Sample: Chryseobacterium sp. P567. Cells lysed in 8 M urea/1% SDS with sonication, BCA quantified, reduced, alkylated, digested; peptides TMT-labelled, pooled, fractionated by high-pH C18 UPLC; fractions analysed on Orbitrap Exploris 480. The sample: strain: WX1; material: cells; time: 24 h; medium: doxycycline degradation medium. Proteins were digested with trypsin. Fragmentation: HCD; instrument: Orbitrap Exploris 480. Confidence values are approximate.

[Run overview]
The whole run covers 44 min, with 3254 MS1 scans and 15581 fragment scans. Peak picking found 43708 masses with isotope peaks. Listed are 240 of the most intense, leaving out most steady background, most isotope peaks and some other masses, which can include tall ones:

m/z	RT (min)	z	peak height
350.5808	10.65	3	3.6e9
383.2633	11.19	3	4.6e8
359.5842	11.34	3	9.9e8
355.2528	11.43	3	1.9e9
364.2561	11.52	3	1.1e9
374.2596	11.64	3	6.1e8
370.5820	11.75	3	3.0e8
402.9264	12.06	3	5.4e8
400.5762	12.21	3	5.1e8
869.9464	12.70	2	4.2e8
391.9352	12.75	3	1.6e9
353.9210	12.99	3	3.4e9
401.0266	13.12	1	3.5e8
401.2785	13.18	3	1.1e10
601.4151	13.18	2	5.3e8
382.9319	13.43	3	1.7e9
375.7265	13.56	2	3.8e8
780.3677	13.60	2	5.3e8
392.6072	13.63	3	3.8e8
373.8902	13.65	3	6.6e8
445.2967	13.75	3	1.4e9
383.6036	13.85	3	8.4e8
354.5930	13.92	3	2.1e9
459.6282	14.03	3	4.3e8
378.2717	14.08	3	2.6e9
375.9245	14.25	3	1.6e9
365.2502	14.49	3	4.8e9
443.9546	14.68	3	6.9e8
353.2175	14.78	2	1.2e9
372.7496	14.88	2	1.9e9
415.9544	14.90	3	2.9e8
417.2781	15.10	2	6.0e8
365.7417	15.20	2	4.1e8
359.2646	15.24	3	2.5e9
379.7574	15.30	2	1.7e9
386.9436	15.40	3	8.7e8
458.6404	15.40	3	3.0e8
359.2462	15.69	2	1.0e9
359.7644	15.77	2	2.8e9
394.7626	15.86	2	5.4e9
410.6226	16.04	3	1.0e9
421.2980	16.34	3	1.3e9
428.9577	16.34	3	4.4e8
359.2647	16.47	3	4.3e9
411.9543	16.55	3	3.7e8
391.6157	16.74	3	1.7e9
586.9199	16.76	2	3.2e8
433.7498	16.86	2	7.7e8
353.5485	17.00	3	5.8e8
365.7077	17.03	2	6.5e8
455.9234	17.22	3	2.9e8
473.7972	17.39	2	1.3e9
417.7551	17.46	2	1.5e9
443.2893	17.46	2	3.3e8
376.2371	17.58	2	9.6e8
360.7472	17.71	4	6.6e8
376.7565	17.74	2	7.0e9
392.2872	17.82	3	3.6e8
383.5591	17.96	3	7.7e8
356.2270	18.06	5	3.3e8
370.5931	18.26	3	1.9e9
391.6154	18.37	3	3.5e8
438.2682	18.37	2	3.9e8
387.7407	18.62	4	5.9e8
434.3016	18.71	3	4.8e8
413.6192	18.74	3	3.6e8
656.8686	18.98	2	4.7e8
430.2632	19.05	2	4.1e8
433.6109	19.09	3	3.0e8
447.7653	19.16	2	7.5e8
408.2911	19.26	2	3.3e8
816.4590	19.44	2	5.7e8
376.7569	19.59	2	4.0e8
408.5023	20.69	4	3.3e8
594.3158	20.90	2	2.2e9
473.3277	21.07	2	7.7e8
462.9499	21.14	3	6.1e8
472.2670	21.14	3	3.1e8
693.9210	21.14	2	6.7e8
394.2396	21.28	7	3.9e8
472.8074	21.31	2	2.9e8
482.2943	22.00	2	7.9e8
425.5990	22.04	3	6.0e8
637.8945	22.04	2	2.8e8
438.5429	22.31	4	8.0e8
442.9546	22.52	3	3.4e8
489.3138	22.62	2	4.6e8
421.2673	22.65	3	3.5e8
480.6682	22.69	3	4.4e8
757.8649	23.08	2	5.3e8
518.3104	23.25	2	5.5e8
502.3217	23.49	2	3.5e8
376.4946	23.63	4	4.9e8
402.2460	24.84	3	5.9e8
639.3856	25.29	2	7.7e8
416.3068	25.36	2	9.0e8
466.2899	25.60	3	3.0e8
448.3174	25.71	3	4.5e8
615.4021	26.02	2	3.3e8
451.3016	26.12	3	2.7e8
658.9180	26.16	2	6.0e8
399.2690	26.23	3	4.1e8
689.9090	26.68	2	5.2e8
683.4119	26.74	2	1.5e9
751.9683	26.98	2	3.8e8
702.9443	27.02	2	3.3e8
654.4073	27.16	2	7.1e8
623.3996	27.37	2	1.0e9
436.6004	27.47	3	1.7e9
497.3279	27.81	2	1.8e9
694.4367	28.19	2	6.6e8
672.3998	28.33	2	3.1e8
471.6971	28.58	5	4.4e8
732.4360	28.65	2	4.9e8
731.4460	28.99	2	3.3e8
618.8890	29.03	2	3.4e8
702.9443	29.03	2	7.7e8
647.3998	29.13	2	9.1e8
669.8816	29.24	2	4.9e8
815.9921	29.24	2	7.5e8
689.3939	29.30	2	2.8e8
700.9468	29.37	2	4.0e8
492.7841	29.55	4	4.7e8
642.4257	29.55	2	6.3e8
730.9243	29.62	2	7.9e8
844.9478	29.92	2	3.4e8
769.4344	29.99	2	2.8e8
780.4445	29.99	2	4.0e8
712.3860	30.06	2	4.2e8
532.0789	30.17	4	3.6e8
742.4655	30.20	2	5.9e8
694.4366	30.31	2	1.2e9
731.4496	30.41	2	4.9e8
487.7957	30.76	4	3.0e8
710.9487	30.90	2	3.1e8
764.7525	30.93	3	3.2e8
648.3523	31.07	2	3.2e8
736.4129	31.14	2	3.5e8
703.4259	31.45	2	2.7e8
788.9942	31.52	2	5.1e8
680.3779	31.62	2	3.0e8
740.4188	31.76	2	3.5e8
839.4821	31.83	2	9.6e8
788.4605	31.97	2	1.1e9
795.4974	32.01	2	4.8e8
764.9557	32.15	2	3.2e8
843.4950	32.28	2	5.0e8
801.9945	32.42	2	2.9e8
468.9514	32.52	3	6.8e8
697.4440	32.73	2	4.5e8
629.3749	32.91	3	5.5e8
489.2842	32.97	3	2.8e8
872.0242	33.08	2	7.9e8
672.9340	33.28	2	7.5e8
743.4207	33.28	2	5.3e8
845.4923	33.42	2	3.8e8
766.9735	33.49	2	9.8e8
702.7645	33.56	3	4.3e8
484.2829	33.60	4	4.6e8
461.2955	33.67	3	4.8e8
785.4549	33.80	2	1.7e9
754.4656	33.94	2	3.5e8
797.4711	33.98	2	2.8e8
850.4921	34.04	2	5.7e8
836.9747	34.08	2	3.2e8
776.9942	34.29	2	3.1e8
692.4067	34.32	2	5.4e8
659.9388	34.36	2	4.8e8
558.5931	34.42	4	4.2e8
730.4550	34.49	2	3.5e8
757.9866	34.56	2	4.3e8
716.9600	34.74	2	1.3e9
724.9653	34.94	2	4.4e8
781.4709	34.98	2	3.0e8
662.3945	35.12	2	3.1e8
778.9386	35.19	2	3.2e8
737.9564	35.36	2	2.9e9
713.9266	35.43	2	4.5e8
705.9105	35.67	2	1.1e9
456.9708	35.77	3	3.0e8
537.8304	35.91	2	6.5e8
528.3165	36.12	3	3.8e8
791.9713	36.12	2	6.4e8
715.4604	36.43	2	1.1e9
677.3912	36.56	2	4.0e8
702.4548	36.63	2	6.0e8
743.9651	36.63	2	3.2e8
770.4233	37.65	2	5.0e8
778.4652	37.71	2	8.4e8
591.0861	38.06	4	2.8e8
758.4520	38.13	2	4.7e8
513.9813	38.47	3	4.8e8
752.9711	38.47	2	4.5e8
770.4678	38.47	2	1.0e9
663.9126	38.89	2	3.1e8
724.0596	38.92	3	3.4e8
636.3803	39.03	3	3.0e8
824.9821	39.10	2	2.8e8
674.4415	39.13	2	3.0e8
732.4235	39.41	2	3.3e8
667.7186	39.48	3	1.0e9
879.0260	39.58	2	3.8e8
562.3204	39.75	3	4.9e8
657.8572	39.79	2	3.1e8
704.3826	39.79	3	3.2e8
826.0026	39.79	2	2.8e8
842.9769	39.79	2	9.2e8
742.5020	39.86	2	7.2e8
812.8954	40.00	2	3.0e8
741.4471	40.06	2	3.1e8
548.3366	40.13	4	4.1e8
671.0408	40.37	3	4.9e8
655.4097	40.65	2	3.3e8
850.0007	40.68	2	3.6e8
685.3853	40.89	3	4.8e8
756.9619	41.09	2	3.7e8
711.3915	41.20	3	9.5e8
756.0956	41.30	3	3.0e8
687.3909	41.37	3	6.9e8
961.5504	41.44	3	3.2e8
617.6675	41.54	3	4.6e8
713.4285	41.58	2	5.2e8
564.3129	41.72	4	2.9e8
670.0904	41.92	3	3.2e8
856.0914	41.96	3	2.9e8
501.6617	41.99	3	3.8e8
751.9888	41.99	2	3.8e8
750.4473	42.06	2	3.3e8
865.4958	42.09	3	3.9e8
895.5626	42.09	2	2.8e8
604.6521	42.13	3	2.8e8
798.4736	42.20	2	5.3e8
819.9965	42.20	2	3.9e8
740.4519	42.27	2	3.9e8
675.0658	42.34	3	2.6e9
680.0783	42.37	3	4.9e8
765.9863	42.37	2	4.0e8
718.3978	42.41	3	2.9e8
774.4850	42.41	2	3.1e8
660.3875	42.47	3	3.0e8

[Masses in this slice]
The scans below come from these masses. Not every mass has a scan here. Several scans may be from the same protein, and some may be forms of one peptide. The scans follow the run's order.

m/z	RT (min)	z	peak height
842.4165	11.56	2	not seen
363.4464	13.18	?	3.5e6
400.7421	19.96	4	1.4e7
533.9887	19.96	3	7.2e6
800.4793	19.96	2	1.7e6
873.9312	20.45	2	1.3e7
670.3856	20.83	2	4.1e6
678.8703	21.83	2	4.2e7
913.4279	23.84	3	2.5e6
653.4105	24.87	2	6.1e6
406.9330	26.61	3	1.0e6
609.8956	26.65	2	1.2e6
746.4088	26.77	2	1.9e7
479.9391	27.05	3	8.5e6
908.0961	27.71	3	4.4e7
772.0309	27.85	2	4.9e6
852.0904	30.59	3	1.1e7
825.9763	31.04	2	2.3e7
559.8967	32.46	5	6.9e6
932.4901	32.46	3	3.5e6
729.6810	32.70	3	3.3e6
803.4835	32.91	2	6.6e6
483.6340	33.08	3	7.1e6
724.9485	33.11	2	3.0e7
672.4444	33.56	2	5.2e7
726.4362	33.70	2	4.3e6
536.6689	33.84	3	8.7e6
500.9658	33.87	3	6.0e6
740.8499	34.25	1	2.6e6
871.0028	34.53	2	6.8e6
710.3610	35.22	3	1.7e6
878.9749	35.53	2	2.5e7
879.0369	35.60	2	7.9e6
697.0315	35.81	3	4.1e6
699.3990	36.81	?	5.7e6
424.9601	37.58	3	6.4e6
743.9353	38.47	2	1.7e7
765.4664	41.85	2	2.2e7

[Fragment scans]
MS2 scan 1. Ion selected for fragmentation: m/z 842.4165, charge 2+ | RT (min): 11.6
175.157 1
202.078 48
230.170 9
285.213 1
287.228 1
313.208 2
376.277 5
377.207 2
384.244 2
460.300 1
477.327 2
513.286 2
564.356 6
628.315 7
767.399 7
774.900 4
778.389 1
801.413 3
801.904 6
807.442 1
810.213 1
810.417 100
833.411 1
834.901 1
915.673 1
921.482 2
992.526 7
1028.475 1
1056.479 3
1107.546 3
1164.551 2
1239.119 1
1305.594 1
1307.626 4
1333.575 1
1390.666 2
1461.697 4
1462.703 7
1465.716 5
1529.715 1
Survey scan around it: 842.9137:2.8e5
Assignments:
  230.170 cleaved tag
  376.277 y(1)+
  377.207 b(1)+
  384.244 b(2)-CH4SO+
  460.300 y(2)-NH3+
  477.327 y(2)+
  513.286 b(3)-CH4SO+
  564.356 y(3)+
  628.315 b(4)-CH4SO+
  807.442 y(5)+
  810.417 precursor-CH4SO++
  833.411 precursor-H2O++
  921.482 y(6)+
  992.526 y(7)+
  1056.479 b(8)-CH4SO+
  1107.546 y(8)+
  1307.626 y(10)+
Match: [+229.1629]-M[+15.9949]AEDANNESTK[+229.1629] [good, 90%]
Protein: M20/M25/M40 family metallo-hydrolase (EU348_16010, A0A411DQG1, Chryseobacterium indologenes)

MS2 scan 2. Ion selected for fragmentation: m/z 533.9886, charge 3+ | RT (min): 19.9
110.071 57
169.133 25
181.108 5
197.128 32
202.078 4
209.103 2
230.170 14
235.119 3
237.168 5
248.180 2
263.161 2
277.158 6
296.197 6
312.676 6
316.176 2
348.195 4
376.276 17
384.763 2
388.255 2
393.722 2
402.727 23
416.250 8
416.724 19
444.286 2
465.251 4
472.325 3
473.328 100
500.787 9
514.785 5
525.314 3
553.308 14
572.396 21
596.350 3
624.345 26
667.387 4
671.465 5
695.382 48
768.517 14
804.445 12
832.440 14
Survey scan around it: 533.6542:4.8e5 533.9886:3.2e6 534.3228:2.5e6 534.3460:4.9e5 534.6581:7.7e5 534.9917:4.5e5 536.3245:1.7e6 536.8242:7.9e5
Assignments:
  110.071 imm H
  169.133 internal-PV-CO
  181.108 internal-HA-CO
  197.128 internal-PV
  209.103 internal-HA
  230.170 cleaved tag
  235.119 internal-HP
  237.168 y(2)++
  277.158 b(2)++
  296.197 internal-PVV
  312.676 b(3)++
  348.195 b(4)++
  376.276 y(1)+
  384.763 y(5)++
  388.255 a(1)+
  416.250 b(1)+
  416.724 b(5)++
  465.251 b(6)++
  473.328 y(2)+
  514.785 b(7)++
  525.314 a(2)+
  553.308 b(2)+
  572.396 y(3)+
  596.350 a(3)+
  624.345 b(3)+
  667.387 a(4)+
  671.465 y(4)+
  695.382 b(4)+
  768.517 y(5)+
  804.445 a(5)+
  832.440 b(5)+
Match: [+229.1629]-WHAAHPVVPK[+229.1629] [firm, 99%]
Protein: M20/M25/M40 family metallo-hydrolase (EU348_16010, A0A411DQG1, Chryseobacterium indologenes)

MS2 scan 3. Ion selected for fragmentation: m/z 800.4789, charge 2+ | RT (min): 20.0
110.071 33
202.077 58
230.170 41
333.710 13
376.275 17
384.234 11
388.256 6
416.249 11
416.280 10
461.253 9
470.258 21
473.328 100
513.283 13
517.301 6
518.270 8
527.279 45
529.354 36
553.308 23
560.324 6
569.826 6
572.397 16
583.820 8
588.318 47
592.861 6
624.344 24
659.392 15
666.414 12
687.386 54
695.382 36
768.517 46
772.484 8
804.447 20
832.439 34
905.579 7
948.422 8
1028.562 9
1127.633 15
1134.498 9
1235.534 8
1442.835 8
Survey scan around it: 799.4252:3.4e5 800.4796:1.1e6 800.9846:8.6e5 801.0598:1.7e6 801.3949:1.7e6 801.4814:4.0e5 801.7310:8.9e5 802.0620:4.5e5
The same neutral mass as scan 2, in a different charge state and at about the same time. Recurring here: that scan's b(2)+, b(3)+, b(4)+, b(5)+, y(1)+, y(2)+, y(3)+ and y(5)+.
Assignments:
  110.071 imm H
  230.170 cleaved tag
  376.275 y(1)+
  388.256 a(1)+
  416.249 b(1)+
  473.328 y(2)+
  553.308 b(2)+
  572.397 y(3)+
  592.861 y(9)++
  624.344 b(3)+
  695.382 b(4)+
  768.517 y(5)+
  804.447 a(5)+
  832.439 b(5)+
  905.579 y(6)+
  1028.562 b(7)+
  1127.633 b(8)+
Match: [+229.1629]-WHAAHPVVPK[+229.1629] [firm, 99%]
Protein: M20/M25/M40 family metallo-hydrolase (EU348_16010, A0A411DQG1, Chryseobacterium indologenes)

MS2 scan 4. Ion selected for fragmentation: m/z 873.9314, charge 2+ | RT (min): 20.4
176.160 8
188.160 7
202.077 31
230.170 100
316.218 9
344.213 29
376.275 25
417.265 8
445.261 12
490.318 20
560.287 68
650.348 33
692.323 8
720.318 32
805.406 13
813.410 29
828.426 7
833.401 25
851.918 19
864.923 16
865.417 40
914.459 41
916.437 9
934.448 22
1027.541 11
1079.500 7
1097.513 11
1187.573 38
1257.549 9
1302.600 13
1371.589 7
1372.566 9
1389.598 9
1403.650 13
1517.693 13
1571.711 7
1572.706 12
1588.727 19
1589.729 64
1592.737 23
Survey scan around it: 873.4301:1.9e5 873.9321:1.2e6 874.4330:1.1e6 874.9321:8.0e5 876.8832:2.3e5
Assignments:
  230.170 cleaved tag
  316.218 a(1)+
  344.213 b(1)+
  376.275 y(1)+
  417.265 a(2)+
  445.261 b(2)+
  490.318 y(2)+
  560.287 b(3)+
  650.348 y(3)+
  692.323 a(4)+
  720.318 b(4)+
  805.406 a(5)+
  813.410 y(4)+
  833.401 b(5)+
  864.923 precursor-H2O++
  865.417 precursor-NH3++
  914.459 y(5)+
  916.437 b(6)-H2O+
  934.448 b(6)+
  1027.541 y(6)+
  1079.500 b(7)-H2O+
  1097.513 b(7)+
  1187.573 y(7)+
  1257.549 b(8)+
  1302.600 y(8)+
  1371.589 b(9)+
  1403.650 y(9)+
Match: [+229.1629]-NTDC[+57.0215]ITYC[+57.0215]NK[+229.1629] [firm, 99%]
Protein: RagB/SusD family nutrient uptake outer membrane protein (EG352_00085, A0AAD0YP43, Chryseobacterium indologenes)

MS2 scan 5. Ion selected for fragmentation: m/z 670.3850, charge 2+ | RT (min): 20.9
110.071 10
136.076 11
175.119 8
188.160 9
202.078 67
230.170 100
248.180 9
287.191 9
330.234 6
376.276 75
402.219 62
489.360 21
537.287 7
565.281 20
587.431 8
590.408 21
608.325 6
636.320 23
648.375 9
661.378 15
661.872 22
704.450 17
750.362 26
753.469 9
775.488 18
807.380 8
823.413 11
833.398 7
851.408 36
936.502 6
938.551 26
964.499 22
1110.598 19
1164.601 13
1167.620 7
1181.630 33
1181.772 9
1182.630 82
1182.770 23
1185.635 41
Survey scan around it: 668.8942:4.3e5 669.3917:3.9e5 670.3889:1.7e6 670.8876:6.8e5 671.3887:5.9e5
Assignments:
  136.076 imm Y
  230.170 cleaved tag
  287.191 b(1)+
  376.276 y(1)+
  402.219 b(2)+
  489.360 y(2)+
  537.287 a(3)+
  565.281 b(3)+
  590.408 y(3)+
  608.325 a(4)+
  636.320 b(4)+
  661.378 precursor-H2O++
  661.872 precursor-NH3++
  704.450 y(4)+
  750.362 b(5)+
  775.488 y(5)+
  823.413 a(6)+
  833.398 b(6)-H2O+
  851.408 b(6)+
  936.502 a(7)+
  938.551 y(6)+
  964.499 b(7)+
Match: [+229.1629]-GDYANTIK[+229.1629] [firm, 99%]
Protein: a variant or close relative of RagB/SusD family nutrient uptake outer membrane protein (EU348_04205, A0A411DJG9, Chryseobacterium indologenes)

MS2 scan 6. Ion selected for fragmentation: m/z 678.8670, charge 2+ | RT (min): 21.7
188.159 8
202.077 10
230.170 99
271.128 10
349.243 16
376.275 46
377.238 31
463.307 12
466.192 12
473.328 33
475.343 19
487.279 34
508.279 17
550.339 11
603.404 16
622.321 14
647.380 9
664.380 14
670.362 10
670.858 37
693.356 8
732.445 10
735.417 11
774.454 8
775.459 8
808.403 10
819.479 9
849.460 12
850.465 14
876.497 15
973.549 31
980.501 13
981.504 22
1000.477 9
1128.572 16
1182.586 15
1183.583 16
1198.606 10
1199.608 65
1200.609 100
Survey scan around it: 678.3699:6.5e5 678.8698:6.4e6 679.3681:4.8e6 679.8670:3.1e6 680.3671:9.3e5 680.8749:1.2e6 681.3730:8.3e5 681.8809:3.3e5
Assignments:
  230.170 cleaved tag
  349.243 a(1)+
  376.275 y(1)+
  377.238 b(1)+
  463.307 y(2)+
  508.279 b(2)+
  550.339 y(3)+
  622.321 b(3)+
  664.380 y(4)+
  670.362 precursor-NH3++
  693.356 b(4)+
  735.417 y(5)+
  849.460 y(6)+
  980.501 y(7)+
Match: [+229.1629]-FMNANSSK[+229.1629] [good, 90%]
Protein: Ribonuclease R (rnr, A0A411DS81, Chryseobacterium indologenes)

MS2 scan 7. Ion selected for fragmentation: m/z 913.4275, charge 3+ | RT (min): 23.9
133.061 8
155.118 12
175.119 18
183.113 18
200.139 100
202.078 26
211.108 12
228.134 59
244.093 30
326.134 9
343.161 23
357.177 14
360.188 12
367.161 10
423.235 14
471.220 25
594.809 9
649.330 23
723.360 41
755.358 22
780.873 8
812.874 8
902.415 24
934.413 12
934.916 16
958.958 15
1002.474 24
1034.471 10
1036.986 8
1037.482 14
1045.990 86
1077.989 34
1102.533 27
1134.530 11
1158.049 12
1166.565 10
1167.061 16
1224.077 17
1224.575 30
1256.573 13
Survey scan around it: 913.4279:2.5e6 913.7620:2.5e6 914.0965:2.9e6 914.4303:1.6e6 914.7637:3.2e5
Assignments:
  175.119 y(1)+
  200.139 a(2)+
  211.108 b(2)-NH3+
  228.134 b(2)+
  244.093 internal-DQ
  326.134 b(3)-NH3+
  343.161 b(3)+
  357.177 internal-LDQ
  423.235 y(3)+
  471.220 b(4)+
  649.330 y(5)+
  723.360 y(12)-CH4SO++
  755.358 y(12)++
  780.873 y(13)-CH4SO++
  812.874 y(13)++
  902.415 y(15)-CH4SO++
  934.413 y(15)++
  934.916 y(15)++ M+1
  1002.474 y(17)-CH4SO++
  1034.471 y(17)++
  1045.990 y(18)-CH4SO++
  1077.989 y(18)++
  1102.533 y(19)-CH4SO++
  1134.530 y(19)++
Match: NLDQISSINEDQEQAM[+15.9949]TRPETFR [firm, 99%]
Protein: RagB/SusD family nutrient uptake outer membrane protein (EU348_04205, A0A411DJG9, Chryseobacterium indologenes)

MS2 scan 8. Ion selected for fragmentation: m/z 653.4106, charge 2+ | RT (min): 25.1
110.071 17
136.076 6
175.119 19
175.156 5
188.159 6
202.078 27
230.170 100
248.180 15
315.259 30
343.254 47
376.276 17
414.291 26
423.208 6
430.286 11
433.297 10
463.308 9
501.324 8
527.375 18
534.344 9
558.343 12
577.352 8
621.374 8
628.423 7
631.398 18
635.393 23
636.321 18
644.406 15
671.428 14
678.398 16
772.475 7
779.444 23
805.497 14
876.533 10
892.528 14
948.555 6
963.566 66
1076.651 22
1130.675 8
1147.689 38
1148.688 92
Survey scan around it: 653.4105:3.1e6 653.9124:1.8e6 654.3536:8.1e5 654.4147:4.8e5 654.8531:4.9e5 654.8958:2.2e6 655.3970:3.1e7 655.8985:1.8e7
Assignments:
  230.170 cleaved tag
  315.259 a(1)+
  343.254 b(1)+
  376.276 y(1)+
  414.291 b(2)+
  463.308 y(2)+
  527.375 b(3)+
  577.352 y(3)+
  628.423 b(4)+
  644.406 precursor-H2O++
  678.398 y(4)+
  779.444 y(5)+
  892.528 y(6)+
  963.566 y(7)+
Match: [+229.1629]-IALTTNSK[+229.1629] [firm, 99%]
Protein: MerR family transcriptional regulator (EU348_08615, A0A411DLI3, Chryseobacterium indologenes)

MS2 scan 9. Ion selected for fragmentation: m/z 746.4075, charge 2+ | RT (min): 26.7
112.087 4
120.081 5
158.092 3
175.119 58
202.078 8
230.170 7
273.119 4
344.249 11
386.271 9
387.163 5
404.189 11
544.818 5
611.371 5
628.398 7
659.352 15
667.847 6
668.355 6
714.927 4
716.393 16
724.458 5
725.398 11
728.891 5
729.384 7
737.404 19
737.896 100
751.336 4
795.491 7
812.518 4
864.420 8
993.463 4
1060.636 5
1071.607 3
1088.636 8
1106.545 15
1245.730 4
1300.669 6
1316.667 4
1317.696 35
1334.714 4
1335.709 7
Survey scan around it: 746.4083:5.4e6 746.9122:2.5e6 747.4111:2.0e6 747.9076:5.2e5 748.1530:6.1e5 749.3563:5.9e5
Assignments:
  112.087 imm R-NH3
  120.081 imm F
  158.092 y(1)-NH3+
  175.119 y(1)+
  230.170 cleaved tag
  273.119 y(2)-NH3+
  386.271 b(1)+
  387.163 y(3)-NH3+
  404.189 y(3)+
  544.818 b(7)++
  611.371 b(3)-NH3+
  628.398 b(3)+
  659.352 b(9)++
  724.458 b(4)-NH3+
  737.404 precursor-H2O++
  737.896 precursor-NH3++
  751.336 y(6)+
  795.491 b(5)-NH3+
  812.518 b(5)+
  864.420 y(7)+
  993.463 y(8)+
  1060.636 a(7)+
  1071.607 b(7)-NH3+
  1088.636 b(7)+
  1106.545 y(9)+
  1300.669 b(9)-NH3+
  1317.696 b(9)+
Match: [+229.1629]-RLELAFENDR [firm, 99%]
Protein: RagB/SusD family nutrient uptake outer membrane protein (EU348_04205, A0A411DJG9, Chryseobacterium indologenes)

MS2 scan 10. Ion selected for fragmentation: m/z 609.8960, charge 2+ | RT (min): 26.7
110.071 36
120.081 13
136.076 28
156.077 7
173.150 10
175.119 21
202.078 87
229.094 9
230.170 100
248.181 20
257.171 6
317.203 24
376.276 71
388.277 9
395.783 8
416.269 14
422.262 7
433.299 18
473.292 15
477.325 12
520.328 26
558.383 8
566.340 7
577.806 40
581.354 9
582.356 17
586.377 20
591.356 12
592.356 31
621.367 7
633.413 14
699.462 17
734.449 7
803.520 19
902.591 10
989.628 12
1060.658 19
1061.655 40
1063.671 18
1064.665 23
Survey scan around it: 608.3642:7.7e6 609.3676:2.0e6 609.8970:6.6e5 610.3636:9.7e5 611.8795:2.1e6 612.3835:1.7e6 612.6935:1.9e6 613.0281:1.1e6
Assignments:
  230.170 cleaved tag
  317.203 b(1)+
  376.276 y(1)+
  388.277 a(2)+
  416.269 b(2)+
  433.299 y(2)+
  473.292 b(3)+
  520.328 y(3)+
  558.383 a(4)+
  586.377 b(4)+
  633.413 y(4)+
  699.462 b(5)+
  803.520 y(6)+
  902.591 y(7)+
Match: [+229.1629]-SVGLISGK[+229.1629] [firm, 99%]
Protein: a variant or close relative of Translocation/assembly module TamB (EU348_15215, A0A411DQ54, Chryseobacterium indologenes)

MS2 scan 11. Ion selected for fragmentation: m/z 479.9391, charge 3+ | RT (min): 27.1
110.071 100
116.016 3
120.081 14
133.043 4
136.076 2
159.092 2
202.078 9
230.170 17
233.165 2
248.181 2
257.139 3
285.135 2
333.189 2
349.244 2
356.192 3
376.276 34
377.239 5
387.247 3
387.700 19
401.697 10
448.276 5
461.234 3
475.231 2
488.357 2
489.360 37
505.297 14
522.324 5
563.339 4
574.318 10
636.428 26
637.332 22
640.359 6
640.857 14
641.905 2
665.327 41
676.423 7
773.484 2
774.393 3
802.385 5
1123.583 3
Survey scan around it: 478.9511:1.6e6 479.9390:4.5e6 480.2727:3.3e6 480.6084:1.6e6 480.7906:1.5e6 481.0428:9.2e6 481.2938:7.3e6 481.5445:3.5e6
Assignments:
  110.071 imm H
  120.081 imm F
  133.043 imm C(cam)
  230.170 cleaved tag
  257.139 internal-HF-CO
  285.135 internal-HF
  349.244 a(1)+
  376.276 y(1)+
  377.239 b(1)+
  387.247 y(4)++
  401.697 b(5)++
  448.276 b(2)+
  475.231 b(6)++
  489.360 y(2)+
  505.297 b(3)+
  636.428 y(3)+
  637.332 a(4)+
  665.327 b(4)+
  773.484 y(4)+
  774.393 a(5)+
  802.385 b(5)+
Match: [+229.1629]-FAGC[+57.0215]HFIK[+229.1629] [firm, 99%]
Protein: TetR/AcrR family transcriptional regulator (EU348_05375, A0A411DJV6, Chryseobacterium indologenes)

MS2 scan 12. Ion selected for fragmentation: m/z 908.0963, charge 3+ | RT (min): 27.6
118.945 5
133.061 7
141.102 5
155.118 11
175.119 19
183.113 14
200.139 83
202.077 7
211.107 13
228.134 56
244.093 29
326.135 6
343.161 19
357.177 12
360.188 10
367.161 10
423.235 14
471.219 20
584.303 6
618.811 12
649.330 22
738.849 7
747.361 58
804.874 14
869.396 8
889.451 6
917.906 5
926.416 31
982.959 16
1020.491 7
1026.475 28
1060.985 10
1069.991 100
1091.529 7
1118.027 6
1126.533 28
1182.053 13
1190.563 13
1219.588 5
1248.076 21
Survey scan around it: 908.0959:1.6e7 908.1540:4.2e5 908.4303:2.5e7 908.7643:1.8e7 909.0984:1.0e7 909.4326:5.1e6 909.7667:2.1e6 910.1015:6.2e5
Against scan 7, the neutral mass is about 15.99 Da lighter. Recurring here: that scan's b(2)+, b(3)+, b(4)+, y(1)+, y(3)+ and y(5)+. Shifted by that mass, divided by the ion's charge: scan 7's y(12)++ to 747.361, y(13)++ to 804.874, y(15)++ to 926.416, y(17)++ to 1026.475, y(18)++ to 1069.991.
Assignments:
  175.119 y(1)+
  200.139 a(2)+
  211.107 b(2)-NH3+
  228.134 b(2)+
  244.093 internal-DQ
  326.135 b(3)-NH3+
  343.161 b(3)+
  357.177 internal-LDQ
  423.235 y(3)+
  471.219 b(4)+
  584.303 b(5)+
  618.811 y(10)++
  649.330 y(5)+
  738.849 y(12)-NH3++
  747.361 y(12)++
  804.874 y(13)++
  869.396 y(14)++
  889.451 y(7)-NH3+
  917.906 y(15)-NH3++
  926.416 y(15)++
  982.959 y(16)++
  1020.491 y(8)-NH3+
  1026.475 y(17)++
  1060.985 y(18)-H2O++
  1069.991 y(18)++
  1091.529 y(9)-NH3+
  1118.027 y(19)-NH3++
  1126.533 y(19)++
  1182.053 y(20)-NH3++
  1190.563 y(20)++
  1219.588 y(10)-NH3+
  1248.076 y(21)++
Match: NLDQISSINEDQEQAMTRPETFR [firm, 99%]
Protein: RagB/SusD family nutrient uptake outer membrane protein (EU348_04205, A0A411DJG9, Chryseobacterium indologenes)

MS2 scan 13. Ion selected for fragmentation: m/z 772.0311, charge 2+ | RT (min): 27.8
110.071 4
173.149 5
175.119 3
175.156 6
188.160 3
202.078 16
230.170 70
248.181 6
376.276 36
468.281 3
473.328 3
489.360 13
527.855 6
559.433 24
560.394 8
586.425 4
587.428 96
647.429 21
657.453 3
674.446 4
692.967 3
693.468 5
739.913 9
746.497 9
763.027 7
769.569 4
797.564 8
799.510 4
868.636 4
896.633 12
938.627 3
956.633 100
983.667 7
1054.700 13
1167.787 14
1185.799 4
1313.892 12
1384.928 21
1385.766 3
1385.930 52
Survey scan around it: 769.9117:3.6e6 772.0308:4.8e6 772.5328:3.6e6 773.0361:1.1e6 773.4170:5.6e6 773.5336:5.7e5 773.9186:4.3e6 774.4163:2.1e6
Assignments:
  230.170 cleaved tag
  376.276 y(1)+
  468.281 internal-PLVSA
  489.360 y(2)+
  527.855 b(6)++
  559.433 a(1)+
  560.394 y(3)+
  587.428 b(1)+
  647.429 y(4)+
  746.497 y(5)+
  763.027 precursor-H2O++
  769.569 a(3)+
  797.564 b(3)+
  868.636 a(4)+
  896.633 b(4)+
  938.627 y(7)-H2O+
  956.633 y(7)+
  983.667 b(5)+
  1054.700 b(6)+
  1167.787 b(7)+
Match: [+229.1629]-K[+229.1629]PLVSAIK[+229.1629] [firm, 99%]
Protein: M20/M25/M40 family metallo-hydrolase (EU348_16010, A0A411DQG1, Chryseobacterium indologenes)

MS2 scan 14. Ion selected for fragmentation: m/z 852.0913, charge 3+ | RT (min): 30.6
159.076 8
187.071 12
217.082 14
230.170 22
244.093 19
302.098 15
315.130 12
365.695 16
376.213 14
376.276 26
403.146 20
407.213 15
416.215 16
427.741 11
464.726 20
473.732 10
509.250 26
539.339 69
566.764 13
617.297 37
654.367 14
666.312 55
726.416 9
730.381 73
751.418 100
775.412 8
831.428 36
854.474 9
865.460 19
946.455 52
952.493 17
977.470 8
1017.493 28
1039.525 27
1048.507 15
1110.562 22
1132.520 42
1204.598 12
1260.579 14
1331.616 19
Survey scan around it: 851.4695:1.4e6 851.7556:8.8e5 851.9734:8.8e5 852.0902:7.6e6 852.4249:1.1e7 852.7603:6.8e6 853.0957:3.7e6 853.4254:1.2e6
Assignments:
  159.076 internal-AS
  187.071 internal-DA
  217.082 internal-TD
  230.170 cleaved tag
  244.093 internal-DQ
  302.098 internal-DAD
  315.130 internal-ADQ
  376.213 y(4)++
  376.276 y(1)+
  403.146 internal-TDAD
  539.339 y(2)+
  617.297 b(3)+
  654.367 y(3)+
  730.381 b(4)+
  751.418 y(4)+
  831.428 b(5)+
  865.460 y(5)+
  946.455 b(6)+
  952.493 y(6)+
  1017.493 b(7)+
  1039.525 y(7)+
  1110.562 y(8)+
  1132.520 b(8)+
  1260.579 b(9)+
  1331.616 b(10)+
Match: [+229.1629]-EEEITDADQALASSNPDYK[+229.1629] [firm, 99%]
Protein: Translocation/assembly module TamB (EU348_15215, A0A411DQ54, Chryseobacterium indologenes)

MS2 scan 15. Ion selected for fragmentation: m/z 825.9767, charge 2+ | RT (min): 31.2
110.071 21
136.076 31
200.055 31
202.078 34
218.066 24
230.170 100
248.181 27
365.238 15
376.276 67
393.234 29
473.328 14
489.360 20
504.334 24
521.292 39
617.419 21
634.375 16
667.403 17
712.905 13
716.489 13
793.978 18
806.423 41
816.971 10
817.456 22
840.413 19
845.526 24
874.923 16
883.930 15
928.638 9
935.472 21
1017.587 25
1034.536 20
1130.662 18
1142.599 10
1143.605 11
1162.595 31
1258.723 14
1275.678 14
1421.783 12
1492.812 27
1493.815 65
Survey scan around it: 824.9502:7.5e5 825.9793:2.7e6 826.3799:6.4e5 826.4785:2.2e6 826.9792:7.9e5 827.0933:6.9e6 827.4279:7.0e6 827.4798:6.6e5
Assignments:
  136.076 imm Y
  230.170 cleaved tag
  365.238 a(1)+
  376.276 y(1)+
  393.234 b(1)+
  489.360 y(2)+
  521.292 b(2)+
  617.419 y(3)+
  634.375 b(3)+
  716.489 y(4)+
  806.423 b(5)+
  816.971 precursor-H2O++
  845.526 y(5)+
  935.472 b(6)+
  1017.587 y(7)+
  1034.536 b(7)+
  1130.662 y(8)+
  1162.595 b(8)+
  1258.723 y(9)+
  1275.678 b(9)+
Match: [+229.1629]-YQLGDEVQIK[+229.1629] [firm, 99%]
Protein: Ribonuclease R (rnr, A0A411DS81, Chryseobacterium indologenes)

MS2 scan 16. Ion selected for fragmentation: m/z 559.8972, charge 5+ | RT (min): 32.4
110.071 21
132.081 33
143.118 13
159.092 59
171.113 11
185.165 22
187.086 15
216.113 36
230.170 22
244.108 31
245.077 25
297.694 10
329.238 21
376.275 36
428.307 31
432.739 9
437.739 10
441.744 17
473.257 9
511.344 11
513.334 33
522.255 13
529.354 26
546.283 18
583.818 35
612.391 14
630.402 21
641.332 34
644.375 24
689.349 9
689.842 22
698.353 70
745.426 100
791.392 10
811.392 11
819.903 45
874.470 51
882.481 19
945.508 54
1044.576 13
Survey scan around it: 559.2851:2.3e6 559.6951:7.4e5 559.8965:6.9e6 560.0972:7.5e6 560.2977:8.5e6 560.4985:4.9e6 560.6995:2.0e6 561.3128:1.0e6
Assignments:
  110.071 imm H
  143.118 internal-AV-CO
  159.092 imm W
  171.113 internal-AV
  216.113 internal-GW-CO
  230.170 cleaved tag
  244.108 internal-GW
  245.077 internal-DE
  329.238 b(1)+
  376.275 y(1)+
  428.307 b(2)+
  432.739 y(5)-H2O++
  441.744 y(5)++
  511.344 b(3)-H2O+
  513.334 y(2)+
  529.354 b(3)+
  583.818 y(8)++
  612.391 b(4)-H2O+
  630.402 b(4)+
  641.332 y(9)++
  644.375 y(3)+
  689.349 y(10)-H2O++
  689.842 y(10)-NH3++
  698.353 y(10)++
  745.426 b(5)+
  791.392 y(11)++
  811.392 y(12)-NH3++
  819.903 y(12)++
  874.470 b(6)+
  882.481 y(5)+
  945.508 b(7)+
  1044.576 b(8)+
Match: [+229.1629]-VVTTDEAVIGWNDGNLHTMHK[+229.1629] [firm, 99%]
Protein: RagB/SusD family nutrient uptake outer membrane protein (EG352_00085, A0AAD0YP43, Chryseobacterium indologenes)

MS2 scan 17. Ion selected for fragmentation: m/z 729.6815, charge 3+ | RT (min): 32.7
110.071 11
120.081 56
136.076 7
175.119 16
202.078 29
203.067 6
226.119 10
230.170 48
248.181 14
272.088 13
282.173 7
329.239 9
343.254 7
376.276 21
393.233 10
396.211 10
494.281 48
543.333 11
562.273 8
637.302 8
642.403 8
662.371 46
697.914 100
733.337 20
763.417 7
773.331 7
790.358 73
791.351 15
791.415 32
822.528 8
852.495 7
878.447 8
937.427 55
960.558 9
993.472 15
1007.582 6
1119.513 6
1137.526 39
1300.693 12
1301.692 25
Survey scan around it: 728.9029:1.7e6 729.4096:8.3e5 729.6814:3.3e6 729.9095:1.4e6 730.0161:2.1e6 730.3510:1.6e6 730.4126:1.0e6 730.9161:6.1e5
Assignments:
  120.081 imm F
  136.076 imm Y
  175.119 y(1)+
  203.067 internal-SD
  230.170 cleaved tag
  393.233 b(1)+
  494.281 b(2)+
  562.273 y(4)+
  662.371 b(4)+
  733.337 y(6)+
  763.417 a(5)+
  773.331 y(7)-NH3+
  790.358 y(7)+
  791.415 b(5)+
  878.447 b(6)+
  937.427 y(8)+
  993.472 b(7)+
  1119.513 b(9)-H2O+
  1137.526 b(9)+
Match: [+229.1629]-YTPAESDSGLFGGNSNWR [firm, 99%]
Protein: Glucosidase (EU348_14800, A0A411DPU0, Chryseobacterium indologenes)

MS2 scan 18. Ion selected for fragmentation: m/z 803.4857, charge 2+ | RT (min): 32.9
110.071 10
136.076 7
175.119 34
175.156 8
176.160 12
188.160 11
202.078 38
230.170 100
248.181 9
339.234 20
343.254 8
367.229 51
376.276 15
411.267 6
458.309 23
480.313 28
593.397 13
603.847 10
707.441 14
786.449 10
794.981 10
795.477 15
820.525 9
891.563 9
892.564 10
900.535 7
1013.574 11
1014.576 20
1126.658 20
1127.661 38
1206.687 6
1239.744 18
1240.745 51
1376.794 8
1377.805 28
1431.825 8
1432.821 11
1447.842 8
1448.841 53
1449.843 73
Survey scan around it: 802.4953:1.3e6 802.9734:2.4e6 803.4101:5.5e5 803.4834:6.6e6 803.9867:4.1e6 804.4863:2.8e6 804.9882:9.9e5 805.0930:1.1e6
Assignments:
  110.071 imm H
  175.119 y(1)+
  230.170 cleaved tag
  339.234 a(1)+
  367.229 b(1)+
  458.309 y(4)+
  480.313 b(2)+
  593.397 b(3)+
  707.441 b(4)+
  786.449 y(7)+
  820.525 b(5)+
  891.563 b(6)+
  1013.574 y(9)+
  1126.658 y(10)+
  1239.744 y(11)+
Match: [+229.1629]-HLLNLAQEGLIR [firm, 99%]
Protein: Transcriptional regulator (EU348_20430, A0A411DSQ4, Chryseobacterium indologenes)

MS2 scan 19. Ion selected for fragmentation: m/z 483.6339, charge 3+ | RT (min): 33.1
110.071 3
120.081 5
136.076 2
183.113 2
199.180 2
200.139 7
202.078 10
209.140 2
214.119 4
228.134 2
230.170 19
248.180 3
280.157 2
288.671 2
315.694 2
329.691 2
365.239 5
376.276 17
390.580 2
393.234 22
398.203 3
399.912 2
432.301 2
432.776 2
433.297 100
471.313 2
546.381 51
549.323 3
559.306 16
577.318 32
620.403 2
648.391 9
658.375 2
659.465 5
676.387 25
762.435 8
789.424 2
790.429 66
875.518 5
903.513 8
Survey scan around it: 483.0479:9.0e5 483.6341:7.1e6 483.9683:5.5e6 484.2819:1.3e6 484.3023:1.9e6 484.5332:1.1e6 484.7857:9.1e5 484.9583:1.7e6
Assignments:
  136.076 imm Y
  200.139 internal-NI-CO
  214.119 internal-VN
  228.134 internal-NI
  230.170 cleaved tag
  365.239 a(1)+
  376.276 y(1)+
  393.234 b(1)+
  398.203 internal-PSVN
  433.297 y(2)+
  546.381 y(3)+
  549.323 a(3)+
  559.306 b(3)-H2O+
  577.318 b(3)+
  648.391 a(4)+
  658.375 b(4)-H2O+
  659.465 y(4)+
  676.387 b(4)+
  762.435 a(5)+
  790.429 b(5)+
  875.518 a(6)+
  903.513 b(6)+
Match: [+229.1629]-YPSVNIIGK[+229.1629] [firm, 99%]
Protein: M20/M25/M40 family metallo-hydrolase (EU348_16010, A0A411DQG1, Chryseobacterium indologenes)

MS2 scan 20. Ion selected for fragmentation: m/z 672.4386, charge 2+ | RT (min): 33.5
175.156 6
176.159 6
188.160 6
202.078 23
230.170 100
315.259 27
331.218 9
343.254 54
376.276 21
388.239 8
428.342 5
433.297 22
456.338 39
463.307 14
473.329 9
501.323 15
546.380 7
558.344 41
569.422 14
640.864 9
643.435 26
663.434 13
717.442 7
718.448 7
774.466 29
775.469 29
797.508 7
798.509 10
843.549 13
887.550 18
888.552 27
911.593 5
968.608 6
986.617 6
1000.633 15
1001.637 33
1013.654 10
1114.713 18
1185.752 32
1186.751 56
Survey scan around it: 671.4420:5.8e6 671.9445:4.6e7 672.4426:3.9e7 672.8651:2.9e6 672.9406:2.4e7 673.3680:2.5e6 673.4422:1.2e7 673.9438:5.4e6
Assignments:
  230.170 cleaved tag
  331.218 b(1)+
  376.276 y(1)+
  388.239 b(2)+
  463.307 y(2)+
  473.329 a(3)+
  501.323 b(3)+
  558.344 b(4)+
  663.434 precursor-H2O++
  843.549 y(6)+
  1013.654 y(8)+
Match: [+229.1629]-TGLGIPLSK[+229.1629] [good, 85%]
Protein: Translocation/assembly module TamB (EU348_15215, A0A411DQ54, Chryseobacterium indologenes)

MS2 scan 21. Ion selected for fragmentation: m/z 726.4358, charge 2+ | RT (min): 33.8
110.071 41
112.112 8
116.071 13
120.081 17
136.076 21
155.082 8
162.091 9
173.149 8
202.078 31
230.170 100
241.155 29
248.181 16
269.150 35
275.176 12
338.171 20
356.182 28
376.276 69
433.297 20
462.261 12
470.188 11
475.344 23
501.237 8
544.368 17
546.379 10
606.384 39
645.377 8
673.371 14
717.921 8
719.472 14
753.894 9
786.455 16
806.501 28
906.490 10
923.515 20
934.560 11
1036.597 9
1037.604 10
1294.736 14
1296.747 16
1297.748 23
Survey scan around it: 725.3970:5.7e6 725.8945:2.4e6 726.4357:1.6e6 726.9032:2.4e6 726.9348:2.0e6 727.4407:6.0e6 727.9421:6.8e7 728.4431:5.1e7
Assignments:
  120.081 imm F
  230.170 cleaved tag
  376.276 y(1)+
  433.297 y(2)+
  546.379 y(3)+
  717.921 precursor-NH3++
  906.490 b(6)+
Match: [+229.1629]-SNFQSLIGK[+229.1629] [tentative, 45%]
Protein: Transcriptional regulator (EU348_20430, A0A411DSQ4, Chryseobacterium indologenes), if the peptide is right

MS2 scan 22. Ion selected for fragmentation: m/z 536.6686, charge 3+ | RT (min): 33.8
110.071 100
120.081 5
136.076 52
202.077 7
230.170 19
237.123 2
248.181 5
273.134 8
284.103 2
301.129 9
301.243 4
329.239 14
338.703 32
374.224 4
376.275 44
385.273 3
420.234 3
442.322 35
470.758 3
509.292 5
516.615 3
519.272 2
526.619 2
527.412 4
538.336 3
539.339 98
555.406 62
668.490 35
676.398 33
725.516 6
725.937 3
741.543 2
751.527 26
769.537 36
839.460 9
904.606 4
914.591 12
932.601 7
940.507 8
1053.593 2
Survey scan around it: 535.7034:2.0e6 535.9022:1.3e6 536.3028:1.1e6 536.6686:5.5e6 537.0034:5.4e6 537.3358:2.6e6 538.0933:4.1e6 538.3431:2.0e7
Assignments:
  110.071 imm H
  136.076 imm Y
  230.170 cleaved tag
  273.134 internal-YH-CO
  301.129 internal-YH
  301.243 a(1)+
  329.239 b(1)+
  338.703 y(3)++
  376.275 y(1)+
  420.234 y(4)++
  442.322 b(2)+
  470.758 y(5)++
  527.412 a(3)+
  539.339 y(2)+
  555.406 b(3)+
  668.490 b(4)+
  676.398 y(3)+
  741.543 a(5)+
  751.527 b(5)-H2O+
  769.537 b(5)+
  839.460 y(4)+
  904.606 a(6)+
  914.591 b(6)-H2O+
  932.601 b(6)+
  940.507 y(5)+
  1053.593 y(6)+
Match: [+229.1629]-VLIITYHYK[+229.1629] [firm, 99%]
Protein: Ribonuclease R (rnr, A0A411DS81, Chryseobacterium indologenes)

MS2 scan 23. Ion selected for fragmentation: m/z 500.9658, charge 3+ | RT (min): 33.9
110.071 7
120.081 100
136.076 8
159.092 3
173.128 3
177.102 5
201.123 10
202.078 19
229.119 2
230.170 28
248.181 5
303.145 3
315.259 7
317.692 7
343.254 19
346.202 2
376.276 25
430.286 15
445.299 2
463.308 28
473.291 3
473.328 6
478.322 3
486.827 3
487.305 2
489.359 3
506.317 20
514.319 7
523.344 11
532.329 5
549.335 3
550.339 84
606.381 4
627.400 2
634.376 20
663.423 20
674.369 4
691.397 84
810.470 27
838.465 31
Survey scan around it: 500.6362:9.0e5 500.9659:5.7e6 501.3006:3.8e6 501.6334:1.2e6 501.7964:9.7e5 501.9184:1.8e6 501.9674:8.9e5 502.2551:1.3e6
Assignments:
  120.081 imm F
  136.076 imm Y
  173.128 internal-IS-CO
  201.123 internal-IS
  230.170 cleaved tag
  315.259 a(1)+
  343.254 b(1)+
  376.276 y(1)+
  445.299 y(2)-H2O+
  463.308 y(2)+
  478.322 a(2)+
  506.317 b(2)+
  532.329 y(3)-H2O+
  550.339 y(3)+
  606.381 a(3)+
  634.376 b(3)+
  663.423 y(4)+
  674.369 b(4)-NH3+
  691.397 b(4)+
  810.470 a(5)+
  838.465 b(5)+
Match: [+229.1629]-LYQGFISSK[+229.1629] [firm, 99%]
Protein: Outer membrane protein beta-barrel domain-containing protein (EU348_02110, A0A411DI39, Chryseobacterium indologenes)

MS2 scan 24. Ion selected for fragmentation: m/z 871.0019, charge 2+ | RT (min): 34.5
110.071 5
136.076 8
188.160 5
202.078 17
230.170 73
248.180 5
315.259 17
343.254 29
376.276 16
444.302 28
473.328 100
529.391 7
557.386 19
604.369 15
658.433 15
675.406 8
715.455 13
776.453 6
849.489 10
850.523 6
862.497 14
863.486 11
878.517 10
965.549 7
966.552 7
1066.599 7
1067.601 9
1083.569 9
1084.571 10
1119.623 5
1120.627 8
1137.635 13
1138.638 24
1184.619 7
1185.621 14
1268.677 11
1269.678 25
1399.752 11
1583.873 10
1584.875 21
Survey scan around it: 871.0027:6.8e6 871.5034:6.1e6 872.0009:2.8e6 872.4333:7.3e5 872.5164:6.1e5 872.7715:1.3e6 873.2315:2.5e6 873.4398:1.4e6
Assignments:
  136.076 imm Y
  230.170 cleaved tag
  315.259 a(1)+
  343.254 b(1)+
  376.276 y(1)+
  444.302 b(2)+
  473.328 y(2)+
  529.391 a(3)+
  557.386 b(3)+
  604.369 y(3)+
  658.433 b(4)+
  675.406 y(4)+
  715.455 b(5)+
  776.453 y(5)+
  850.523 a(6)+
  862.497 precursor-NH3++
  863.486 y(6)+
  878.517 b(6)+
  965.549 b(7)+
  966.552 b(7)+ M+1
  1066.599 b(8)+
  1067.601 b(8)+ M+1
  1083.569 y(8)+
  1084.571 y(8)+ M+1
  1119.623 b(9)-H2O+
  1137.635 b(9)+
  1184.619 y(9)+
  1268.677 b(10)+
Match: [+229.1629]-LTLTGYSTAMPK[+229.1629] [firm, 99%]
Protein: Translocation/assembly module TamB (EU348_15215, A0A411DQ54, Chryseobacterium indologenes)

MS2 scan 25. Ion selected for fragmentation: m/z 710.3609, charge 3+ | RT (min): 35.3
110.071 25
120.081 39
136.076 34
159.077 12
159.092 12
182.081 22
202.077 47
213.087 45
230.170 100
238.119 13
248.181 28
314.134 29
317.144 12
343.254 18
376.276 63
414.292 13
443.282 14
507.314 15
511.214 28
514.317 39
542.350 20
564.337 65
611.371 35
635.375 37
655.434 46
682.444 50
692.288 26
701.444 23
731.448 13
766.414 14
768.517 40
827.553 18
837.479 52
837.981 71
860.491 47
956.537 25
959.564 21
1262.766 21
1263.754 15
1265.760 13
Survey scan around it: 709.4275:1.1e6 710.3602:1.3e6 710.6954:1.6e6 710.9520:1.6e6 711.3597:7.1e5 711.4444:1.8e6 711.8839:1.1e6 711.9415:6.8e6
Assignments:
  120.081 imm F
  136.076 imm Y
  182.081 y(1)+
  230.170 cleaved tag
  731.448 b(5)+
  860.491 b(6)+
  959.564 b(7)+
Match: [+229.1629]-VLTSTEVQNANNFSNVY [fair, 70%]
Protein: Type IX secretion system sortase PorU (porU, A0A411DIV1, Chryseobacterium indologenes), if the peptide is right

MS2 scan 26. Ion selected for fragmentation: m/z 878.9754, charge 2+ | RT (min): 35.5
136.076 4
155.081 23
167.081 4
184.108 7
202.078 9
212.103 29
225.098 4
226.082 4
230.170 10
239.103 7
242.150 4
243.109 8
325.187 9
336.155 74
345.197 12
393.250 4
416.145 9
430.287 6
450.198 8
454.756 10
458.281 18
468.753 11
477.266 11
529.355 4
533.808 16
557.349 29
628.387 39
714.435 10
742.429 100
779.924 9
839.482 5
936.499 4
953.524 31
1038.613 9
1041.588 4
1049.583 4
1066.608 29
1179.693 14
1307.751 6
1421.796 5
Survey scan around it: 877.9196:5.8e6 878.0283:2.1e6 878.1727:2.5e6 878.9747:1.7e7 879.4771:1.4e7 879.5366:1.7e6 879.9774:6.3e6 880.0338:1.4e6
Assignments:
  136.076 imm Y
  230.170 cleaved tag
  239.103 y(2)+
  336.155 y(3)+
  345.197 b(1)+
  430.287 a(2)+
  450.198 y(4)+
  458.281 b(2)+
  1038.613 a(8)+
  1049.583 b(8)-NH3+
  1066.608 b(8)+
  1179.693 b(9)+
  1307.751 b(10)+
  1421.796 b(11)+
Match: [+229.1629]-DLIANPNVLQNPGY [tentative, 50%]; alternatively [+229.1629]-DLIANPNLVQNPGY [speculative, 20%]
The peaks leave doubt about the order of one residue pair.

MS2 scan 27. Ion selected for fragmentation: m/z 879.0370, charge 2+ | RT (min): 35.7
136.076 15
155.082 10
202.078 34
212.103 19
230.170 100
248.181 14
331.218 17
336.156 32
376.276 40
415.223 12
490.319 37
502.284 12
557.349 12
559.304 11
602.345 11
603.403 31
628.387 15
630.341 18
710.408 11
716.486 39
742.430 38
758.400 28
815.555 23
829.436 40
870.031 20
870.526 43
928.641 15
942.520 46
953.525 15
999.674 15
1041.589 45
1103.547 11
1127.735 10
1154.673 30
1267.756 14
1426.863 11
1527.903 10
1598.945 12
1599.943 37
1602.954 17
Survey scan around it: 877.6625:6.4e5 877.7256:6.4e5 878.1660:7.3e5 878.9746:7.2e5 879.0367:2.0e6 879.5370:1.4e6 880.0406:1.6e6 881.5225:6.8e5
Assignments:
  230.170 cleaved tag
  331.218 b(1)+
  376.276 y(1)+
  490.319 y(2)+
  502.284 b(3)+
  559.304 b(4)+
  602.345 a(5)+
  603.403 y(3)+
  630.341 b(5)+
  716.486 y(4)+
  758.400 b(6)+
  815.555 y(5)+
  829.436 b(7)+
  870.031 precursor-H2O++
  870.526 precursor-NH3++
  928.641 y(6)+
  942.520 b(8)+
  999.674 y(7)+
  1041.589 b(9)+
  1127.735 y(8)+
  1154.673 b(10)+
  1267.756 b(11)+
  1426.863 y(12)+
Match: [+229.1629]-TGNGAQALVLLNK[+229.1629] [firm, 99%]
Protein: RagB/SusD family nutrient uptake outer membrane protein (EU348_04205, A0A411DJG9, Chryseobacterium indologenes)

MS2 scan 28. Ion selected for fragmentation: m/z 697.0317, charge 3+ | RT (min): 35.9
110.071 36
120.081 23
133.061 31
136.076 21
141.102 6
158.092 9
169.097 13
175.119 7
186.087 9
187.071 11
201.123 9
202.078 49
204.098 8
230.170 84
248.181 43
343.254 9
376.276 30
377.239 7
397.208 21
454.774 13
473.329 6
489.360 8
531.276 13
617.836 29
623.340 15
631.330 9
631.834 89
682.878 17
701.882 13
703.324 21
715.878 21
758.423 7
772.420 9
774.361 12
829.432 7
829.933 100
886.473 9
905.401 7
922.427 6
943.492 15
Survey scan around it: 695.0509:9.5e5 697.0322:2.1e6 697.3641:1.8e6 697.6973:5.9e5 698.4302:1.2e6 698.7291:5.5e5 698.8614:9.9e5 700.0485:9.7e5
Assignments:
  133.061 y(1)+
  141.102 internal-PA-CO
  169.097 internal-PA
  186.087 y(2)-H2O+
  187.071 y(2)-NH3+
  204.098 y(2)+
  230.170 cleaved tag
  397.208 internal-PALD
  531.276 b(2)+
  631.834 b(7)++
  703.324 b(4)+
  715.878 b(9)++
  772.420 b(10)++
  774.361 b(5)+
  829.933 b(11)++
  886.473 b(12)++
  905.401 b(6)+
  943.492 b(13)++
Match: [+229.1629]-WDGDAMK[+229.1629]PALDINAN [firm, 99%]
Protein: a variant or close relative of Translocation/assembly module TamB (EU348_15215, A0A411DQ54, Chryseobacterium indologenes)

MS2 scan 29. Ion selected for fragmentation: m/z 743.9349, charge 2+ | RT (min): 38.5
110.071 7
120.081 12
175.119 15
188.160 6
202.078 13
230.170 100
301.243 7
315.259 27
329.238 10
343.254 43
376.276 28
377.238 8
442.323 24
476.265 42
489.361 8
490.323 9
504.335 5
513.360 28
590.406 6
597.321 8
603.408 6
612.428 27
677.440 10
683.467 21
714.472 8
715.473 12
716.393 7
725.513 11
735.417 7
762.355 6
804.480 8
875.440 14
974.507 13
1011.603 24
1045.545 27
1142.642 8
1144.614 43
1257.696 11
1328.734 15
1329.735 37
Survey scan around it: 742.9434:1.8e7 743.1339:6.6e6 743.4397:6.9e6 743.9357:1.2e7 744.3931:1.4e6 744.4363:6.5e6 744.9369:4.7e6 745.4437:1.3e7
Assignments:
  175.119 y(1)+
  230.170 cleaved tag
  315.259 a(1)+
  343.254 b(1)+
  442.323 b(2)+
  476.265 y(4)+
  513.360 b(3)+
  612.428 b(4)+
  725.513 b(5)+
  735.417 precursor-NH3++
  762.355 y(7)+
  875.440 y(8)+
  974.507 y(9)+
  1011.603 b(8)+
  1045.545 y(10)+
  1142.642 b(9)+
  1144.614 y(11)+
Match: [+229.1629]-IVAVLNGDMIGR [firm, 99%]
Protein: M20/M25/M40 family metallo-hydrolase (EU348_16010, A0A411DQG1, Chryseobacterium indologenes)

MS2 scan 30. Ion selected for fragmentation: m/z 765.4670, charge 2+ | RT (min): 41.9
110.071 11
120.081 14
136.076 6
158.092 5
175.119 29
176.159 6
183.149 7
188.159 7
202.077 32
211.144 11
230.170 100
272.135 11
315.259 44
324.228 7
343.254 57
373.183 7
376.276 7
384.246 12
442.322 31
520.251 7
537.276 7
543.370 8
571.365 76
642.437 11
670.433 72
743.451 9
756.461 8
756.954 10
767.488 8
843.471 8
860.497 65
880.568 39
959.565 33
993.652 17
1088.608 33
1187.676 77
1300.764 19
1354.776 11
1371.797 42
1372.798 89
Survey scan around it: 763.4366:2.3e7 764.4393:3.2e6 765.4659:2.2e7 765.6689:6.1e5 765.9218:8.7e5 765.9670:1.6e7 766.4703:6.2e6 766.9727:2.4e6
Assignments:
  120.081 imm F
  158.092 y(1)-NH3+
  175.119 y(1)+
  183.149 internal-PI-CO
  211.144 internal-PI
  230.170 cleaved tag
  272.135 y(2)-NH3+
  315.259 a(1)+
  324.228 internal-PII
  343.254 b(1)+
  373.183 y(3)-NH3+
  442.322 b(2)+
  520.251 y(4)-NH3+
  537.276 y(4)+
  543.370 a(3)+
  571.365 b(3)+
  642.437 a(4)+
  670.433 b(4)+
  756.461 precursor-H2O++
  756.954 precursor-NH3++
  767.488 b(5)+
  843.471 y(7)-NH3+
  860.497 y(7)+
  880.568 b(6)+
  959.565 y(8)+
  993.652 b(7)+
  1088.608 y(9)+
  1187.676 y(10)+
Match: [+229.1629]-IVEVPIIFTNR [firm, 99%]
Protein: Polyprenol monophosphomannose synthase (EG352_16220, A0A3G5YWB6, Chryseobacterium indologenes)

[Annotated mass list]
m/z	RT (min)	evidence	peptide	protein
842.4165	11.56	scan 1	[+229.1629]-M[+15.9949]AEDANNESTK[+229.1629]	M20/M25/M40 family metallo-hydrolase (A0A411DQG1)
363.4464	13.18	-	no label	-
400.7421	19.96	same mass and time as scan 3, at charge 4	[+229.1629]-WHAAHPVVPK[+229.1629]	M20/M25/M40 family metallo-hydrolase (A0A411DQG1)
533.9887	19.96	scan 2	[+229.1629]-WHAAHPVVPK[+229.1629]	M20/M25/M40 family metallo-hydrolase (A0A411DQG1)
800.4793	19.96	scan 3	[+229.1629]-WHAAHPVVPK[+229.1629]	M20/M25/M40 family metallo-hydrolase (A0A411DQG1)
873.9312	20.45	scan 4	[+229.1629]-NTDC[+57.0215]ITYC[+57.0215]NK[+229.1629]	RagB/SusD family nutrient uptake outer membrane protein (A0AAD0YP43)
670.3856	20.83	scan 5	[+229.1629]-GDYANTIK[+229.1629]	a variant or close relative of RagB/SusD family nutrient uptake outer membrane protein (A0A411DJG9)
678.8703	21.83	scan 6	[+229.1629]-FMNANSSK[+229.1629]	rnr
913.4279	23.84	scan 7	NLDQISSINEDQEQAM[+15.9949]TRPETFR	RagB/SusD family nutrient uptake outer membrane protein (A0A411DJG9)
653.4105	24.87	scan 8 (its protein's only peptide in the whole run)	[+229.1629]-IALTTNSK[+229.1629]	MerR family transcriptional regulator (A0A411DLI3) (rests on one peptide)
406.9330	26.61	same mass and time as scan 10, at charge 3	[+229.1629]-SVGLISGK[+229.1629]	a variant or close relative of Translocation/assembly module TamB (A0A411DQ54)
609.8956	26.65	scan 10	[+229.1629]-SVGLISGK[+229.1629]	a variant or close relative of Translocation/assembly module TamB (A0A411DQ54)
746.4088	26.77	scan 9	[+229.1629]-RLELAFENDR	RagB/SusD family nutrient uptake outer membrane protein (A0A411DJG9)
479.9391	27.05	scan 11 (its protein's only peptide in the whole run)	[+229.1629]-FAGC[+57.0215]HFIK[+229.1629]	TetR/AcrR family transcriptional regulator (A0A411DJV6) (rests on one peptide)
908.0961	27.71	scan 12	NLDQISSINEDQEQAMTRPETFR	RagB/SusD family nutrient uptake outer membrane protein (A0A411DJG9)
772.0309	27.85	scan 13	[+229.1629]-K[+229.1629]PLVSAIK[+229.1629]	M20/M25/M40 family metallo-hydrolase (A0A411DQG1)
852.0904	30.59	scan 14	[+229.1629]-EEEITDADQALASSNPDYK[+229.1629]	Translocation/assembly module TamB (A0A411DQ54)
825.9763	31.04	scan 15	[+229.1629]-YQLGDEVQIK[+229.1629]	rnr
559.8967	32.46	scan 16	[+229.1629]-VVTTDEAVIGWNDGNLHTMHK[+229.1629]	RagB/SusD family nutrient uptake outer membrane protein (A0AAD0YP43)
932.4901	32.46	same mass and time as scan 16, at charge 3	[+229.1629]-VVTTDEAVIGWNDGNLHTMHK[+229.1629]	RagB/SusD family nutrient uptake outer membrane protein (A0AAD0YP43)
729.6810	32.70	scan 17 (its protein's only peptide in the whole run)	[+229.1629]-YTPAESDSGLFGGNSNWR	Glucosidase (A0A411DPU0) (rests on one peptide)
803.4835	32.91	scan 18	[+229.1629]-HLLNLAQEGLIR	Transcriptional regulator (A0A411DSQ4)
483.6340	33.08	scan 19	[+229.1629]-YPSVNIIGK[+229.1629]	M20/M25/M40 family metallo-hydrolase (A0A411DQG1)
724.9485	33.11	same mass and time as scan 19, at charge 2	[+229.1629]-YPSVNIIGK[+229.1629]	M20/M25/M40 family metallo-hydrolase (A0A411DQG1)
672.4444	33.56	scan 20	[+229.1629]-TGLGIPLSK[+229.1629]	Translocation/assembly module TamB (A0A411DQ54)
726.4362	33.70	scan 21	[+229.1629]-SNFQSLIGK[+229.1629] (only a guess)	Transcriptional regulator (A0A411DSQ4), if the peptide is right
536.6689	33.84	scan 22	[+229.1629]-VLIITYHYK[+229.1629]	rnr
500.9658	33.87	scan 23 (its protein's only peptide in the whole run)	[+229.1629]-LYQGFISSK[+229.1629]	Outer membrane protein beta-barrel domain-containing protein (A0A411DI39) (rests on one peptide)
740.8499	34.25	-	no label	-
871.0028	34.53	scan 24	[+229.1629]-LTLTGYSTAMPK[+229.1629]	Translocation/assembly module TamB (A0A411DQ54)
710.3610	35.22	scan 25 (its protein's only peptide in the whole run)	[+229.1629]-VLTSTEVQNANNFSNVY (uncertain)	porU, if the peptide is right (rests on one peptide)
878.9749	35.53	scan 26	[+229.1629]-DLIANPNVLQNPGY (uncertain)	-
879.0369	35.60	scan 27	[+229.1629]-TGNGAQALVLLNK[+229.1629]	RagB/SusD family nutrient uptake outer membrane protein (A0A411DJG9)
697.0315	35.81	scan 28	[+229.1629]-WDGDAMK[+229.1629]PALDINAN	a variant or close relative of Translocation/assembly module TamB (A0A411DQ54)
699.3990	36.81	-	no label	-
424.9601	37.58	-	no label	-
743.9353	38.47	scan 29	[+229.1629]-IVAVLNGDMIGR	M20/M25/M40 family metallo-hydrolase (A0A411DQG1)
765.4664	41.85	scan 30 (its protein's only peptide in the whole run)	[+229.1629]-IVEVPIIFTNR	Polyprenol monophosphomannose synthase (A0A3G5YWB6) (rests on one peptide)

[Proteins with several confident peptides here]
- Scans 1, 2, 3, 13, 19 and 29: 5 peptides of M20/M25/M40 family metallo-hydrolase (EU348_16010, A0A411DQG1, Chryseobacterium indologenes). These scans cover residues 25-32, 255-263, 343-352, 355-366 and 390-400 of its 489 residues.
- Scans 4 and 16: 2 peptides of RagB/SusD family nutrient uptake outer membrane protein (EG352_00085, A0AAD0YP43, Chryseobacterium indologenes). These scans cover residues 98-118 and 266-275 of its 534 residues.
- Scans 5, 7, 9, 12 and 27: 4 peptides of RagB/SusD family nutrient uptake outer membrane protein (EU348_04205, A0A411DJG9, Chryseobacterium indologenes) or of its close relatives.
- Scans 6, 15 and 22: 3 peptides of Ribonuclease R (rnr, A0A411DS81, Chryseobacterium indologenes). These scans cover residues 26-33, 125-133 and 657-666 of its 683 residues.
- Scans 10, 14, 20, 24 and 28: 5 peptides of Translocation/assembly module TamB (EU348_15215, A0A411DQ54, Chryseobacterium indologenes) or of its close relatives.